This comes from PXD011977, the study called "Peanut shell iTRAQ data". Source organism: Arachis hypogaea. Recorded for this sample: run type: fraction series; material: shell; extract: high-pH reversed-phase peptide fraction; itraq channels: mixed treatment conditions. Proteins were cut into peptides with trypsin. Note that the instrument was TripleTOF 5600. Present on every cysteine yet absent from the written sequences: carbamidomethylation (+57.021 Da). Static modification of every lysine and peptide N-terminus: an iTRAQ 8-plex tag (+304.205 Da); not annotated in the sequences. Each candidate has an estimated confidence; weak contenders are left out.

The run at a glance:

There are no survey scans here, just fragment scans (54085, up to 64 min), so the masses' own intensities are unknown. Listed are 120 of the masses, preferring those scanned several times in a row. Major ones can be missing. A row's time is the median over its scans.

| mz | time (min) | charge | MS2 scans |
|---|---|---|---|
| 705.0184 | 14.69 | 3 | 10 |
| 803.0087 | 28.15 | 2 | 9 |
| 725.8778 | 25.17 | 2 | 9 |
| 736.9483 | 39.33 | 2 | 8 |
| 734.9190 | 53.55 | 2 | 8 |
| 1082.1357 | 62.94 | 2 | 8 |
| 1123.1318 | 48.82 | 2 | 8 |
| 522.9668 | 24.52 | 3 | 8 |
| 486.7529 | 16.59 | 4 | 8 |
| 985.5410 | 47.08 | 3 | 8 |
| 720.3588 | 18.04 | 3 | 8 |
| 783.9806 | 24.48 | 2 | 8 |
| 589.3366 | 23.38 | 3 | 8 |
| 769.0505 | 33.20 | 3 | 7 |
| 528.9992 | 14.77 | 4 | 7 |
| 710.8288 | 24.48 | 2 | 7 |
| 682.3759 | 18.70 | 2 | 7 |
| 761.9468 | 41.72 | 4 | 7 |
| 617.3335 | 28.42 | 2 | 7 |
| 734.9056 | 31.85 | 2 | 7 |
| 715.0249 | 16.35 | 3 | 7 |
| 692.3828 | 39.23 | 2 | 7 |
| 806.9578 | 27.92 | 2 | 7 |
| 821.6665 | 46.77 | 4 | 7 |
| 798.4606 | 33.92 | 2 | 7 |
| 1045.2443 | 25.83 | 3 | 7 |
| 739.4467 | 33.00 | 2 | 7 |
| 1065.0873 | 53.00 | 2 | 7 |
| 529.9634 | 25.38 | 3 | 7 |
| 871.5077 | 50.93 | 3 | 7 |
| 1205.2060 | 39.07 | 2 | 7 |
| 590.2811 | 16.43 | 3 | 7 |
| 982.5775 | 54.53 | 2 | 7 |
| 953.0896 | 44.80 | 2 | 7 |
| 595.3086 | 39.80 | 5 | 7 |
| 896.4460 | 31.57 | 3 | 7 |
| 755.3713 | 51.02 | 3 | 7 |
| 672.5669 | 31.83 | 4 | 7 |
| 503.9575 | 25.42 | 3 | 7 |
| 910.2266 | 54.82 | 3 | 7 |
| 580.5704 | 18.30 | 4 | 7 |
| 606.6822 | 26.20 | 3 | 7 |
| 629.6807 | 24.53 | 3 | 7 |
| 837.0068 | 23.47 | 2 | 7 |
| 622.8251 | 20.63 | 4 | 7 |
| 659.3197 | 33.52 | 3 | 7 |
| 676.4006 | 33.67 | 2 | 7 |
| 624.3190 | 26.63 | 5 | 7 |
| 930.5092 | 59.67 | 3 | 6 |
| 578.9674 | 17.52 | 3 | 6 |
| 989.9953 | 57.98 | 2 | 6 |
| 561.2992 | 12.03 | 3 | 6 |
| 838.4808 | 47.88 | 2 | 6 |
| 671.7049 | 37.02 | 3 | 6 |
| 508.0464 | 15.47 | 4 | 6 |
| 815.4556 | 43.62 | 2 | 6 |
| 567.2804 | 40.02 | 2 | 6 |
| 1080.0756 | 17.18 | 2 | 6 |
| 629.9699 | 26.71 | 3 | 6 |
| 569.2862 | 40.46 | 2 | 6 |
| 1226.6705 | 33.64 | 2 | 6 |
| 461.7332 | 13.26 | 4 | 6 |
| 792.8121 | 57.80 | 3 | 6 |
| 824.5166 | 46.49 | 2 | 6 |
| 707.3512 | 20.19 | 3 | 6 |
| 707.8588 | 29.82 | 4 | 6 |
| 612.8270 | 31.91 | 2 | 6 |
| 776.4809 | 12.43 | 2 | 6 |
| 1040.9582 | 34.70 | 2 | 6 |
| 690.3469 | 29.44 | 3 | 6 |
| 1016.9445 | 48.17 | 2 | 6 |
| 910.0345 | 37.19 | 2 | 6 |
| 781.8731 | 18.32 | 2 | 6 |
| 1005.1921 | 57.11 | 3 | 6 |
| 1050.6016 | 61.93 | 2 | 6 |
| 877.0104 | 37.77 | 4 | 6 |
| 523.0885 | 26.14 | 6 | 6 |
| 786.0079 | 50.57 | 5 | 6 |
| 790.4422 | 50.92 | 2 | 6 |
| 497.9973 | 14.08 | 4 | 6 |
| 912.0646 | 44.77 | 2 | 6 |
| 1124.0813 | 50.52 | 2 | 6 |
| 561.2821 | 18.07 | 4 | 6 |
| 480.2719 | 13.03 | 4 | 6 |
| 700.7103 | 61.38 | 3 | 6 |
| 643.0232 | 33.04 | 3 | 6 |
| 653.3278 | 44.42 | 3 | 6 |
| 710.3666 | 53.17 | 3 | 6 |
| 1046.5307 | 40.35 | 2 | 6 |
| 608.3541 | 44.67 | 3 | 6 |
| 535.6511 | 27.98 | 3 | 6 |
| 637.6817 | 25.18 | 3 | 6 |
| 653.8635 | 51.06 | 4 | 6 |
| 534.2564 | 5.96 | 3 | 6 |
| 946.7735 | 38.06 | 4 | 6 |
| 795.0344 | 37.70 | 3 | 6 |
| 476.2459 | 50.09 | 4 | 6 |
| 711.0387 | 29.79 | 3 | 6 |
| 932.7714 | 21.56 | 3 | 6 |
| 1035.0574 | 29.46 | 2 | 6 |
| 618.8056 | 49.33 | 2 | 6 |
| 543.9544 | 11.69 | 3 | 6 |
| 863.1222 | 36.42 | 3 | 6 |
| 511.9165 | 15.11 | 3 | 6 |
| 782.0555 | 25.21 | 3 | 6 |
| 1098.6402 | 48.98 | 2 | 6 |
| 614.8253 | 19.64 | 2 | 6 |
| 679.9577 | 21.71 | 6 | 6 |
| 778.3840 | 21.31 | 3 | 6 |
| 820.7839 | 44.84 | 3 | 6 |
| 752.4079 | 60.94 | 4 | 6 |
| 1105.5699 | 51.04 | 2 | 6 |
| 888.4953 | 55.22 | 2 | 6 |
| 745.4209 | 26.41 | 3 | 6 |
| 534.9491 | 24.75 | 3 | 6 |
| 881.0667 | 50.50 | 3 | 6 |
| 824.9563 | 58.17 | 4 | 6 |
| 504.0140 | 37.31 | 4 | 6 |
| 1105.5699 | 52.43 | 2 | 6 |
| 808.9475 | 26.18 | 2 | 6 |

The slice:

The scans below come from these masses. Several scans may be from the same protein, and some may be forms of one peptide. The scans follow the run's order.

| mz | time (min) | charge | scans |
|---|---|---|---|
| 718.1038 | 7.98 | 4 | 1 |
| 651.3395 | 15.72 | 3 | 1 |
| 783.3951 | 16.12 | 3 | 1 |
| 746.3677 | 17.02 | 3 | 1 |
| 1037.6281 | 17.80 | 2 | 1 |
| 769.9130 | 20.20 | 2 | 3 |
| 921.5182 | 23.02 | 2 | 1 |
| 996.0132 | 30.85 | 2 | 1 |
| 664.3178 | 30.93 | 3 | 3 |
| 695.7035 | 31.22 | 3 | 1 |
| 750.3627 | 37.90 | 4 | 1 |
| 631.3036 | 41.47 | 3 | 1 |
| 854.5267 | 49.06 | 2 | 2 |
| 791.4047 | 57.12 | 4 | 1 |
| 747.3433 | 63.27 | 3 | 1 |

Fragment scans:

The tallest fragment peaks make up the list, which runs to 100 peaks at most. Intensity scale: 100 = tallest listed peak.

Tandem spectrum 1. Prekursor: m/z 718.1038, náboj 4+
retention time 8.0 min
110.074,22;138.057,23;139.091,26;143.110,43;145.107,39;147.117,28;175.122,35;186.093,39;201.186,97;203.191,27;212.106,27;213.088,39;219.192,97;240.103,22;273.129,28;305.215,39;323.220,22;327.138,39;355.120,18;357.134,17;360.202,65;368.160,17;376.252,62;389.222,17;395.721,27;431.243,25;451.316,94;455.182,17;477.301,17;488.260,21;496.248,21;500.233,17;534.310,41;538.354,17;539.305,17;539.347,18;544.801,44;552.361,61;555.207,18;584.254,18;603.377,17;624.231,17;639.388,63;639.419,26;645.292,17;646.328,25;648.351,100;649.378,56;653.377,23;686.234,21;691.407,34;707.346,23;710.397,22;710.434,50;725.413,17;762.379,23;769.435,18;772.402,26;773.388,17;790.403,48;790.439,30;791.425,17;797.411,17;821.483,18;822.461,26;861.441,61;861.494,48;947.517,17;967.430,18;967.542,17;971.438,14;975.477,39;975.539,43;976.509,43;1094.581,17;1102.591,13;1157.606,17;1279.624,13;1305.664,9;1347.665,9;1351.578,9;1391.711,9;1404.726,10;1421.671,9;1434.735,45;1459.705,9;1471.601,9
Possible sequences: {"ATGNAAANLSESGPDNQEQASTK": "99%"}
From: E3 UFM1-protein ligase 1 homolog (Ahy_B03g068445, A0A445A9Q6)
Assignments:
648.351 → b4
451.316 → y1
639.388 → y3
376.252 → b1
552.361 → y2
710.434 → y4
534.310 → b3
305.215 → cleaved tag
790.439 → b6
821.483 → y5-NH3
539.305 → y7-H2O++
1157.606 → b10-H2O
477.301 → b2
967.542 → y6
1391.711 → b12

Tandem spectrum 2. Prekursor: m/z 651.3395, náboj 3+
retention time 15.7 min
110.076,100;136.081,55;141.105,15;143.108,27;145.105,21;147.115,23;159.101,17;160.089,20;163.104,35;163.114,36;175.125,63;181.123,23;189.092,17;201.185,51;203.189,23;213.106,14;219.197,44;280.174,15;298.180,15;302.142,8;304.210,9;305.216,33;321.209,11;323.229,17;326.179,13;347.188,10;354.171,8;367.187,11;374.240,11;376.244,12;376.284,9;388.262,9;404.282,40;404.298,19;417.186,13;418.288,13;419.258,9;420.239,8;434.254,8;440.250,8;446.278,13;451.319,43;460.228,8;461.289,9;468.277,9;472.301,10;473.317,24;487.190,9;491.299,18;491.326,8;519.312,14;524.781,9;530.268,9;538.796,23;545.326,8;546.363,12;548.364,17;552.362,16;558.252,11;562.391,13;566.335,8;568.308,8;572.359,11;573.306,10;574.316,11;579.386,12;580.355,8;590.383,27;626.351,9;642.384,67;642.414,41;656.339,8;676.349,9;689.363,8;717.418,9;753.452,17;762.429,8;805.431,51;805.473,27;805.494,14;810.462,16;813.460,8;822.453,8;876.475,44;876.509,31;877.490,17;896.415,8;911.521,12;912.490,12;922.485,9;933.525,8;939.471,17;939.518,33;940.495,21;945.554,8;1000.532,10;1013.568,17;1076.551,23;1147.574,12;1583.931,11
Possible sequences: {"VSVYGEHAYPVTVAR": "99%"}
From: Uncharacterized protein (Ahy_A09g042154, A0A445BEX1)
Assignments:
642.384 → y6
404.282 → b1
939.518 → b6
305.216 → cleaved tag
876.509 → y8
805.473 → y7
590.383 → b3
538.796 → b7++
1076.551 → b7
1013.568 → y9
753.452 → b4
810.462 → b5
446.278 → y4
562.391 → a3
911.521 → a6
574.316 → b8++
376.284 → a1
491.326 → b2

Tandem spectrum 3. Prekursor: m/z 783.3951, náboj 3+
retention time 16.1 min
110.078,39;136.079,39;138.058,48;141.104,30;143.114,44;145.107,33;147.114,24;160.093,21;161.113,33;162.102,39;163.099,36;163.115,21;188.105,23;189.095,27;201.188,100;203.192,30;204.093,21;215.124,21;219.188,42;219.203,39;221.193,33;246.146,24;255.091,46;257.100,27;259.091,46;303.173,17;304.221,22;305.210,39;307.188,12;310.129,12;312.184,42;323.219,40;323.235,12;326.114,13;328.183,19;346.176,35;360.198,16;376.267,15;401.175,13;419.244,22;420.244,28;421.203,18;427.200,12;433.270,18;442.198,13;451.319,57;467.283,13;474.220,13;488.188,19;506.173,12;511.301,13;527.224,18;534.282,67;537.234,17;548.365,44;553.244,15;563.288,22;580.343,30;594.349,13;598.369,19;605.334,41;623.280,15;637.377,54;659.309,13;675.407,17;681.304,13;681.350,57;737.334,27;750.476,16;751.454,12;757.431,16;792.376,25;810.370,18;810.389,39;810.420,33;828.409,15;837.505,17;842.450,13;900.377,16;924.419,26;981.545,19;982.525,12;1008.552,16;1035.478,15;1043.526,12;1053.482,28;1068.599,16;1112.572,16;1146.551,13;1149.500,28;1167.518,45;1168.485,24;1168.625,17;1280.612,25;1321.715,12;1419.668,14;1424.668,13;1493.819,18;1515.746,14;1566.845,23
Possible sequences: {"NDFENENISGSSLGEK": "99%"}
From: PCI domain-containing protein (Ahy_A03g012041, A0A445DSD2)
Assignments:
534.282 → b2
451.319 → y1
681.350 → b3
637.377 → y3
1167.518 → b7
305.210 → cleaved tag
810.389 → b4
1053.482 → b6
1149.500 → b7-H2O
924.419 → b5
1280.612 → b8
792.376 → b4-H2O
981.545 → y7
837.505 → y5
750.476 → y4
1068.599 → y8
1035.478 → b6-H2O
1424.668 → b10

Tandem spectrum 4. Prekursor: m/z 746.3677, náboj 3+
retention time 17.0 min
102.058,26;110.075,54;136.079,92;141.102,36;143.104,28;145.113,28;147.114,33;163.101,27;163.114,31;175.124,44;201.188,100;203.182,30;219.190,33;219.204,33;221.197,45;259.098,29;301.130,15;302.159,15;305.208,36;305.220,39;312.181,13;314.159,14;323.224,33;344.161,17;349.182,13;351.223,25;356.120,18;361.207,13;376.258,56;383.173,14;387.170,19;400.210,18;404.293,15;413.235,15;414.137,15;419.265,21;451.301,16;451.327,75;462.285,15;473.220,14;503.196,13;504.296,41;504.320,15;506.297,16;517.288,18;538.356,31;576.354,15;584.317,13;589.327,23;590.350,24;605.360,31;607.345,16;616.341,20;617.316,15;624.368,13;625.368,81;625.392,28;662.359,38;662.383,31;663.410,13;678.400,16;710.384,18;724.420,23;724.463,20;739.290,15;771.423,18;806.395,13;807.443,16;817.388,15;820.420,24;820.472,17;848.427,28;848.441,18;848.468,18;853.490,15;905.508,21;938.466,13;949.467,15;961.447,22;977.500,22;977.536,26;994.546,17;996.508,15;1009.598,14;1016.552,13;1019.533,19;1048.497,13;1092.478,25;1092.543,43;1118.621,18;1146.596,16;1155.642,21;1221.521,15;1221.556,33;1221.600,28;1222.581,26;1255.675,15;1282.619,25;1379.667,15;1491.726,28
Possible sequences: {"AQTGWEDEYEVSSK": "90%"}
From: PHD-type domain-containing protein (Ahy_B08g090236, A0A444XZR9)
Assignments:
136.079 → imm Y
451.327 → y1
376.258 → b1
1092.543 → b7
1221.556 → b8
538.356 → y2
662.383 → b4
605.360 → b3
625.392 → y3
977.500 → b6
724.463 → y4
848.468 → b5
820.472 → a5
853.490 → y5
504.320 → b2
1016.552 → y6

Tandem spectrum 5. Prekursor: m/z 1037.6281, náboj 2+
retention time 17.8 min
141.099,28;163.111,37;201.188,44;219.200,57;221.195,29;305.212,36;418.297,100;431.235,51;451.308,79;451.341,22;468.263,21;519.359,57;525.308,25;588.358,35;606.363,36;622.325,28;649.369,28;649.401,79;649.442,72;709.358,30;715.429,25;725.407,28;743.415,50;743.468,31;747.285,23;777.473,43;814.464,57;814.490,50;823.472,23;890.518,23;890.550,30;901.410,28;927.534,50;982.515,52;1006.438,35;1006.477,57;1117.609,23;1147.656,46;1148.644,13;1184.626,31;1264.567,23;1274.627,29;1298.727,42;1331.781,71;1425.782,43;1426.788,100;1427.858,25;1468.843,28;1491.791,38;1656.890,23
Possible sequences: {"ITSHALQELQPTK": "99%"}
From: ERBB-3 BINDING PROTEIN 1 (Ahy_A02g006661, A0A445AKL9)
Assignments:
418.297 → b1
451.308 → y1
649.401 → y3
1331.781 → y9
814.464 → b5
927.534 → b6
1147.656 → y7
1425.782 → b10
777.473 → y4
305.212 → cleaved tag
606.363 → b3
588.358 → b3-H2O
890.550 → y5
649.369 → b9++
725.407 → b4-H2O
1468.843 → y10
1656.890 → y12

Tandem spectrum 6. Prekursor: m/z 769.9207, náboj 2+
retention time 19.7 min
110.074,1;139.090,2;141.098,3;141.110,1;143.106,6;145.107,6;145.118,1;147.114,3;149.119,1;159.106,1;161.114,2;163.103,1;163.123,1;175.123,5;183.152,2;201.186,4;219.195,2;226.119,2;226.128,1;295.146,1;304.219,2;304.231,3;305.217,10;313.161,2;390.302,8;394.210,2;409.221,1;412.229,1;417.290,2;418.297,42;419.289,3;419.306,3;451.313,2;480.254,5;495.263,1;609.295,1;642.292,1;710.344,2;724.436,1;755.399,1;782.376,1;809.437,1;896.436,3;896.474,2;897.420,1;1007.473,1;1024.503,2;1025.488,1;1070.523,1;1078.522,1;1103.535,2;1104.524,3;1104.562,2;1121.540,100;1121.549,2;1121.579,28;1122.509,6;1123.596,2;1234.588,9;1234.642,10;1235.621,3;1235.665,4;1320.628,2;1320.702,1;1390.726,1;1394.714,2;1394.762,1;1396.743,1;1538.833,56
Possible sequences: {"IPQSVTEASFR": "99%"}
From: RRM domain-containing protein (Ahy_B05g079566, A0A444ZAA2)
Assignments:
1538.833 → precursor
418.297 → b1
390.302 → a1
480.254 → y4
896.436 → y8
1104.524 → y10-NH3
1024.503 → y9
710.344 → y6
1121.549 → y10
1103.535 → y10-H2O
1007.473 → y9-NH3
609.295 → y5
409.221 → y3

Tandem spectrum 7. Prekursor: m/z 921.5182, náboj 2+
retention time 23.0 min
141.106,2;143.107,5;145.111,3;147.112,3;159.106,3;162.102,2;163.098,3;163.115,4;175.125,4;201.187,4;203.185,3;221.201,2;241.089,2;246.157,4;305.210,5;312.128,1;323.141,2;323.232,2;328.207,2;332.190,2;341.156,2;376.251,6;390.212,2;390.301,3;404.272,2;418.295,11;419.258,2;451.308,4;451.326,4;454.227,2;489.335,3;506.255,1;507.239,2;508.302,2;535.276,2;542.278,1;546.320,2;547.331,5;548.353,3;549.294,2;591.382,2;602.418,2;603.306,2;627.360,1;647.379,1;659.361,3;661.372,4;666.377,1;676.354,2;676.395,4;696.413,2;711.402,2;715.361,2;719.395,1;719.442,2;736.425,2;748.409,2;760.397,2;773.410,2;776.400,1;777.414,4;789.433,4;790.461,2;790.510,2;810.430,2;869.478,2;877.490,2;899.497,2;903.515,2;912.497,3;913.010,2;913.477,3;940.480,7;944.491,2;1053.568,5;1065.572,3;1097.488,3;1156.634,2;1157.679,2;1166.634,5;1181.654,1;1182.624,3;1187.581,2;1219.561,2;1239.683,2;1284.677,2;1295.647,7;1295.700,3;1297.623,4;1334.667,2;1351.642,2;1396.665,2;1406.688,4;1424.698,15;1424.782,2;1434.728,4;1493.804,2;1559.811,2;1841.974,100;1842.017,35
Possible sequences: {"LEGGQLYTPAYVAR": "99%"}
From: E3 UFM1-protein ligase 1 homolog (Ahy_B03g068445, A0A445A9Q6)
Assignments:
1424.698 → y13
418.295 → b1
1295.647 → y12
940.480 → y8
547.331 → b2
1166.634 → b8
1053.568 → y9
305.210 → cleaved tag
1406.688 → y13-H2O
661.372 → b4
246.157 → y2
777.414 → y7
789.433 → b5
1065.572 → b7
912.497 → precursor-H2O++
390.301 → a1
659.361 → y6-NH3
913.010 → precursor-NH3++
760.397 → y7-NH3
1181.654 → y10
506.255 → int. QLYT

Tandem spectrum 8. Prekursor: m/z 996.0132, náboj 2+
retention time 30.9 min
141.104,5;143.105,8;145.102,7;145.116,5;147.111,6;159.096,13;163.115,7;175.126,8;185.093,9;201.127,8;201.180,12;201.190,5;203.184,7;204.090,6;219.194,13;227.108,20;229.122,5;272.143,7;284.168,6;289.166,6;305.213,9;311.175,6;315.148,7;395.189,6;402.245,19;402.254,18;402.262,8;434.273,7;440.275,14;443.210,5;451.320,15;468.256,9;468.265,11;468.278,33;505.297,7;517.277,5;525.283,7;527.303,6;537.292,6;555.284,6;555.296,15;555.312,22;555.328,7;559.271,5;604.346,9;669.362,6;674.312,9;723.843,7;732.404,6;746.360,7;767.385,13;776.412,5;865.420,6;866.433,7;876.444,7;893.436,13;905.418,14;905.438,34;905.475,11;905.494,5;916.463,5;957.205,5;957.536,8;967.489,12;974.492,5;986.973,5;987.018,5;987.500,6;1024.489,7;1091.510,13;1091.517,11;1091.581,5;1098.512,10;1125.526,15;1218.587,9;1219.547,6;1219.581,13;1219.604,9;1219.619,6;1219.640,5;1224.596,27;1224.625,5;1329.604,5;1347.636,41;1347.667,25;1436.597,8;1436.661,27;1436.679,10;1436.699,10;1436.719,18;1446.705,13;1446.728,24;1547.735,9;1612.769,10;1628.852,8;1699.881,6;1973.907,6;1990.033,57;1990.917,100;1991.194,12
Possible sequences: {"YSPDVTMFASADLNR": "99%"}
From: Uncharacterized protein (Ahy_A09g042154, A0A445BEX1)
Assignments:
468.278 → b1
1224.596 → y11
555.312 → b2
402.245 → y3
1125.526 → y10
440.275 → a1
767.385 → b4
893.436 → y8
967.489 → b6
1436.679 → y13
305.213 → cleaved tag
1024.489 → y9
289.166 → y2
527.303 → a2
537.292 → b2-H2O
987.500 → precursor-NH3++
986.973 → precursor-H2O++
517.277 → y4
Probable second peptide in the scan: EAVDGEWQQVTTVEP, charge 2, m/z 996.51; its peaks: b5 776.412, b8 1219.581, b9 1347.636, b10 1446.705

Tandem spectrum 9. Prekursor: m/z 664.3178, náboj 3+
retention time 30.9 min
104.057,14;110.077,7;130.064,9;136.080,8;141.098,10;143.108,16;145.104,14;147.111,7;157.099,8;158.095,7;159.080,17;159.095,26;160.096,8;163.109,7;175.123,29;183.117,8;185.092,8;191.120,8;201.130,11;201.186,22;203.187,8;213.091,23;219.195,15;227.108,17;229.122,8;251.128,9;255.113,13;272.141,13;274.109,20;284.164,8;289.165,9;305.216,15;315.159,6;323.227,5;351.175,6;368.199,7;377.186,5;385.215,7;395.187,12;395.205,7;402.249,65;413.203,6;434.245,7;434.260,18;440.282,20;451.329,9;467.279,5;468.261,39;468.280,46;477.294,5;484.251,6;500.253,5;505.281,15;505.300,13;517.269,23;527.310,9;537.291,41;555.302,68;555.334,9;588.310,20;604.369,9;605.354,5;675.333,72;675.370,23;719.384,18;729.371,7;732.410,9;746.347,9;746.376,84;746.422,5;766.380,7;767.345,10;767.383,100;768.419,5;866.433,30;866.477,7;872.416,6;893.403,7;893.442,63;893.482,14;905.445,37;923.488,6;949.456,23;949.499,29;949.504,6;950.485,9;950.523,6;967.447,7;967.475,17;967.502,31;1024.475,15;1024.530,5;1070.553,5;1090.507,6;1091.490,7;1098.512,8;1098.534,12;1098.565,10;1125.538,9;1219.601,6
The same neutral mass as scan 8, at another charge and at about the same time. The peaks in common include that scan's b4, b6, y2, y3, y4, y8, y9 and y10.
Possible sequences: {"YSPDVTMFASADLNR": "99%"}
From: Uncharacterized protein (Ahy_A09g042154, A0A445BEX1)
Assignments:
767.383 → b4
746.376 → y7
675.333 → y6
555.302 → b2
402.249 → y3
893.442 → y8
468.280 → b1
537.291 → b2-H2O
967.502 → b6
949.499 → b6-H2O
517.269 → y4
440.282 → a1
588.310 → y5
1024.475 → y9
1098.534 → b7
289.165 → y2
527.310 → a2
1125.538 → y10
185.092 → int. SP
158.095 → y1-NH3
385.215 → y3-NH3
413.203 → int. PDVT
500.253 → y4-NH3

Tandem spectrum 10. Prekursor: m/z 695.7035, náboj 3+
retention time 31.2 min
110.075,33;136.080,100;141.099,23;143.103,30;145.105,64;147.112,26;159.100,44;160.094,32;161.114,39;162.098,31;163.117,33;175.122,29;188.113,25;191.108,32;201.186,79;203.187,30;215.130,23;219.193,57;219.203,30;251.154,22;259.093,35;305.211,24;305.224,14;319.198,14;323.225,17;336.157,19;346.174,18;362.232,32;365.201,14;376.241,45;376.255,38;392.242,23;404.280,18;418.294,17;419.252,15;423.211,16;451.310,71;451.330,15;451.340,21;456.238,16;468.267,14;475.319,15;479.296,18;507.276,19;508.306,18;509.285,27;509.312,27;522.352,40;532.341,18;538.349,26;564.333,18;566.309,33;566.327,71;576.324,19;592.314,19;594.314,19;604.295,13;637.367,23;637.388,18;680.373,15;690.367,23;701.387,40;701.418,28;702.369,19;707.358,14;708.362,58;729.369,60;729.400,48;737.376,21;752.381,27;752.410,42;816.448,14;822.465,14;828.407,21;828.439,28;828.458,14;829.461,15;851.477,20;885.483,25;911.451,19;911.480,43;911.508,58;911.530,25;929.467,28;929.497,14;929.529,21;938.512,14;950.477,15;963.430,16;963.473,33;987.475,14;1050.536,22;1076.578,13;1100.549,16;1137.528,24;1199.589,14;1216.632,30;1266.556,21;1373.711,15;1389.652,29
Possible sequences: {"GFGYVTFASVDDAK": "99%"}
From: RRM domain-containing protein (Ahy_B05g079566, A0A444ZAA2)
Assignments:
566.327 → b3
451.310 → y1
729.400 → b4
911.480 → b6-H2O
752.410 → y4
522.352 → y2
362.232 → b1
1216.632 → b9-H2O
509.312 → b2
305.211 → cleaved tag
851.477 → y5
637.388 → y3
828.458 → b5
938.512 → y6
319.198 → y3++
929.497 → b6
1076.578 → b7

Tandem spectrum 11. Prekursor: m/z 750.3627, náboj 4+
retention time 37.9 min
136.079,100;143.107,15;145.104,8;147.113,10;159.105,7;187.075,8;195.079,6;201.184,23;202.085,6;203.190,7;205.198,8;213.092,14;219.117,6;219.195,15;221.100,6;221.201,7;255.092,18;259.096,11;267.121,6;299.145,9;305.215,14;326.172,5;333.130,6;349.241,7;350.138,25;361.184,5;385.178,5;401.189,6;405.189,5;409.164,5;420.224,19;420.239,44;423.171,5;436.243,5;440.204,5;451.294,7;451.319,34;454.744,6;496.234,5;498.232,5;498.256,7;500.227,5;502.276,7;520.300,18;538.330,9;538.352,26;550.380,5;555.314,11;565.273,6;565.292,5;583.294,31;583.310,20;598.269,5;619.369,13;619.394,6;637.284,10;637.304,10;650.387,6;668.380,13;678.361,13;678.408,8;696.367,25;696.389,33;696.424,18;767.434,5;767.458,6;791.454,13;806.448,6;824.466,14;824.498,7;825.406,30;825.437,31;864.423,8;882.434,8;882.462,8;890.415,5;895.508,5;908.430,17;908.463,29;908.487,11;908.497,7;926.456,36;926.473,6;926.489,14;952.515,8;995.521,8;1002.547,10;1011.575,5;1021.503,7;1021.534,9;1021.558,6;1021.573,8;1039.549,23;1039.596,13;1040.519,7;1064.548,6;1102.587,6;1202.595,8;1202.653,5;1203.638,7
Possible sequences: {"DYLETLYYGEYMNSGAGAGTSK": "99%"}
From: Pectinesterase (Ahy_A05g025042, A0A445D7V0)
Assignments:
420.239 → b1
451.319 → y1
696.389 → b3
825.437 → b4
908.463 → b5-H2O
538.352 → y2
350.138 → int. YGE
1039.549 → b6
583.310 → b2
696.424 → y4
824.466 → y6
305.215 → cleaved tag
668.380 → a3
555.314 → a2
678.408 → y4-H2O
1021.558 → b6-H2O
926.473 → b5
767.458 → y5
565.292 → b2-H2O
1011.575 → a6
895.508 → y7
890.415 → y15-NH3++

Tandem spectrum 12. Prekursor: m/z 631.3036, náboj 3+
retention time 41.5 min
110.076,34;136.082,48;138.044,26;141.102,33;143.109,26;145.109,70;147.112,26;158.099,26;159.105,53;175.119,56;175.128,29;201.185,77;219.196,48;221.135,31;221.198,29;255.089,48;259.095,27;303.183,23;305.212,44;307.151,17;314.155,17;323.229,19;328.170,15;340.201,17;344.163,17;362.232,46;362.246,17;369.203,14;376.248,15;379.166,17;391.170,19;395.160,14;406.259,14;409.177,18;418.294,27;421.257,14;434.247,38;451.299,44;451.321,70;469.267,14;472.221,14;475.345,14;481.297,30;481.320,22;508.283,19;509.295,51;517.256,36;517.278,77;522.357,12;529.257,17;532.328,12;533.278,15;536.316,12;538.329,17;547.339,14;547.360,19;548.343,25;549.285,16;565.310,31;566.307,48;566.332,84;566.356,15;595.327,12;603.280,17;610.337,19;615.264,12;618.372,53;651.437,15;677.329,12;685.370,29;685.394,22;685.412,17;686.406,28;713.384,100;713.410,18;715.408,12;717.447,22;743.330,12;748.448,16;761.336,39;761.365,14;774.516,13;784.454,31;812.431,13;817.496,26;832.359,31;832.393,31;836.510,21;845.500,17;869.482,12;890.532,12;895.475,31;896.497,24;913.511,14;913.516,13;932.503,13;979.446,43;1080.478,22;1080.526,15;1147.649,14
Possible sequences: {"GFGFVTFAEDGVADR": "99%"}
From: RRM domain-containing protein (Ahy_B05g079566, A0A444ZAA2)
Assignments:
713.384 → b4
566.332 → b3
517.278 → y5
175.119 → y1
509.295 → b2
362.232 → b1
305.212 → cleaved tag
979.446 → y9
761.336 → y7
832.393 → y8
1080.478 → y10
685.394 → a4
538.329 → a3
344.163 → y3-NH3
913.511 → b6
743.330 → y7-H2O
615.264 → y6-NH3

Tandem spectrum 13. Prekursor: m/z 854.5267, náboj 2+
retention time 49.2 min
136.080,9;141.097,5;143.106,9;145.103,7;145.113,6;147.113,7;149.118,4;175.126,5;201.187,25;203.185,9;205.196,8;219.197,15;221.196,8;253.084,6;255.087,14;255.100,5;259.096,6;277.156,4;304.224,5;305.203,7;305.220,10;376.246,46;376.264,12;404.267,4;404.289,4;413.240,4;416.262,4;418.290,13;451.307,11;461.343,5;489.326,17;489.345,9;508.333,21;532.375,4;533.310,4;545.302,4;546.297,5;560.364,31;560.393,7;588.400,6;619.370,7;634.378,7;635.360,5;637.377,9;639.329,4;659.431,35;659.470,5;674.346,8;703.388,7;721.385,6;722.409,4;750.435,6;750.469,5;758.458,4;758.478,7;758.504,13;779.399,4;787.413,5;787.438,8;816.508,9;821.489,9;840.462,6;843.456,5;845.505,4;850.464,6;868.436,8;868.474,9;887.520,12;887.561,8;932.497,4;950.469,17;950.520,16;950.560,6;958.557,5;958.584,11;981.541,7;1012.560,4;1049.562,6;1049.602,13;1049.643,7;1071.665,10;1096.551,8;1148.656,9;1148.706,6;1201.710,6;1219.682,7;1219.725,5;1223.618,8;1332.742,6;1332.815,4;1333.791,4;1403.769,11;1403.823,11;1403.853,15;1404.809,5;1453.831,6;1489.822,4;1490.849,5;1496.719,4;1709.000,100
Possible sequences: {"ALAVVEALEGK": "99%"}
From: E3 UFM1-protein ligase 1 homolog (Ahy_B03g068445, A0A445A9Q6)
Assignments:
376.246 → b1
659.431 → b4
560.364 → b3
508.333 → y2
489.326 → b2
758.504 → b5
1049.602 → y7
958.584 → b7
451.307 → y1
1071.665 → b8
821.489 → y5
637.377 → y3
1148.656 → y8
887.561 → b6
619.370 → y3-H2O
1201.710 → y9-H2O
950.560 → y6
1219.725 → y9
461.343 → a2
750.469 → y4
532.375 → a3
845.505 → precursor-H2O++
413.240 → int. VEAL
1332.815 → y10

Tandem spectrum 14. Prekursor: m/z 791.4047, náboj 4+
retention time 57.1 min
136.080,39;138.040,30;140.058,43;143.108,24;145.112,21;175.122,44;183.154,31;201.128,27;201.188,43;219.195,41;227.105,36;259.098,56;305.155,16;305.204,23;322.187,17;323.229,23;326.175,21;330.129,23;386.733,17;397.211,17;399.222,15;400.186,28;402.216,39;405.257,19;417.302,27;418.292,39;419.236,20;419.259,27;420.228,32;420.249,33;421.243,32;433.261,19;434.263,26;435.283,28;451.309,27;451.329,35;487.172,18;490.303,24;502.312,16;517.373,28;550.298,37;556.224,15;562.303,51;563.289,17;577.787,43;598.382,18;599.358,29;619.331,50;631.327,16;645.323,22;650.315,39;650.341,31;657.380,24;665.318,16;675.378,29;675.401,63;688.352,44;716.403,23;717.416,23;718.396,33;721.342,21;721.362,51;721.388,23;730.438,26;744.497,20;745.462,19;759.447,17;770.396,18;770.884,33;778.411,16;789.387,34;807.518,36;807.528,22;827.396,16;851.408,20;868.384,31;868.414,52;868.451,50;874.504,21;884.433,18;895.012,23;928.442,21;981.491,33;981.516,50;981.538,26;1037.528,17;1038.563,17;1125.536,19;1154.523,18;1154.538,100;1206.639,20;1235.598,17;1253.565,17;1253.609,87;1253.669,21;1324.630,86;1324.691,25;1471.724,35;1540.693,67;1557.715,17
Possible sequences: {"EQLPPPPPLPEDVDQPMVTLDDLFR": "90%"}
From: SAP domain-containing protein (Ahy_B03g063458, A0A444ZXE2)
Assignments:
675.401 → b3
562.303 → b2
175.122 → y1
550.298 → y4
434.263 → b1
657.380 → b3-H2O
1206.639 → y10
1235.598 → y22-H2O++
322.187 → y2
778.411 → y6
305.155 → y2-NH3
665.318 → y5

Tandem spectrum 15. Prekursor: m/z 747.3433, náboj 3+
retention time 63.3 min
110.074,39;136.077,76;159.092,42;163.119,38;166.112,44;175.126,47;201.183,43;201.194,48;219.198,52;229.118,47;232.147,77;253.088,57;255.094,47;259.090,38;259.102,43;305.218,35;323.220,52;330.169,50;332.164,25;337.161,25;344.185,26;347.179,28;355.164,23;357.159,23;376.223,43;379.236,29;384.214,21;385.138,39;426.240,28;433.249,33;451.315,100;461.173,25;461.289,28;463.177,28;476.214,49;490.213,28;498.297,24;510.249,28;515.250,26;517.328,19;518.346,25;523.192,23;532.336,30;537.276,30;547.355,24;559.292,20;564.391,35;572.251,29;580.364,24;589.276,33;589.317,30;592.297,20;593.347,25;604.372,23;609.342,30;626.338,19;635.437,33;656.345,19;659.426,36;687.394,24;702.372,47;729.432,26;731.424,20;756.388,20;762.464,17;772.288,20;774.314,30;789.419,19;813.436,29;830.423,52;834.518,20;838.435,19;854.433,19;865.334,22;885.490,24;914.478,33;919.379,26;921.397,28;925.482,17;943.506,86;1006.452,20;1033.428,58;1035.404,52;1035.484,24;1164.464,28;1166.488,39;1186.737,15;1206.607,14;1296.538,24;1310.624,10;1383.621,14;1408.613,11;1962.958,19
Possible sequences: no reliable match

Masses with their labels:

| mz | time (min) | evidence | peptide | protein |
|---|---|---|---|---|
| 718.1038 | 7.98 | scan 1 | ATGNAAANLSESGPDNQEQASTK | E3 UFM1-protein ligase 1 homolog (A0A445A9Q6) |
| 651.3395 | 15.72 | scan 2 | VSVYGEHAYPVTVAR | Uncharacterized protein (A0A445BEX1) |
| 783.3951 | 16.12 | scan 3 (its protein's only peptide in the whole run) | NDFENENISGSSLGEK | PCI domain-containing protein (A0A445DSD2) (rests on one peptide) |
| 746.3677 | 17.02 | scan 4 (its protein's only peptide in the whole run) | AQTGWEDEYEVSSK | PHD-type domain-containing protein (A0A444XZR9) (rests on one peptide) |
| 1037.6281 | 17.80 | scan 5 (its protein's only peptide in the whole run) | ITSHALQELQPTK | ERBB-3 BINDING PROTEIN 1 (A0A445AKL9) (rests on one peptide) |
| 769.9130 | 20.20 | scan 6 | IPQSVTEASFR | RRM domain-containing protein (A0A444ZAA2) |
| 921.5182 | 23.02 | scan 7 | LEGGQLYTPAYVAR | E3 UFM1-protein ligase 1 homolog (A0A445A9Q6) |
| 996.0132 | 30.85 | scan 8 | YSPDVTMFASADLNR | Uncharacterized protein (A0A445BEX1) |
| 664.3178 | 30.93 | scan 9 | YSPDVTMFASADLNR | Uncharacterized protein (A0A445BEX1) |
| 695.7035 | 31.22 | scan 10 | GFGYVTFASVDDAK | RRM domain-containing protein (A0A444ZAA2) |
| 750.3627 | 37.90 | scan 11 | DYLETLYYGEYMNSGAGAGTSK | Pectinesterase (A0A445D7V0) |
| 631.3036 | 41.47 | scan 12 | GFGFVTFAEDGVADR | RRM domain-containing protein (A0A444ZAA2) |
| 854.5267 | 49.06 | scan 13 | ALAVVEALEGK | E3 UFM1-protein ligase 1 homolog (A0A445A9Q6) |
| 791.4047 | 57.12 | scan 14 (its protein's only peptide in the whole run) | EQLPPPPPLPEDVDQPMVTLDDLFR | SAP domain-containing protein (A0A444ZXE2) (rests on one peptide) |
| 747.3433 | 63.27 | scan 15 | not assigned | - |

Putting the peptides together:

- Scans 1, 7 and 13: 3 peptides of E3 UFM1-protein ligase 1 homolog (Ahy_B03g068445, A0A445A9Q6). These scans cover residues 167-180, 465-487 and 683-693 of its 856 residues.
- Scans 2, 8 and 9: 2 peptides of Uncharacterized protein (Ahy_A09g042154, A0A445BEX1). These scans cover residues 120-134 and 582-596 of its 692 residues.
- Scans 6, 10 and 12: 3 peptides of RRM domain-containing protein (Ahy_B05g079566, A0A444ZAA2). These scans cover residues 474-487, 527-537 and 707-721 of its 800 residues.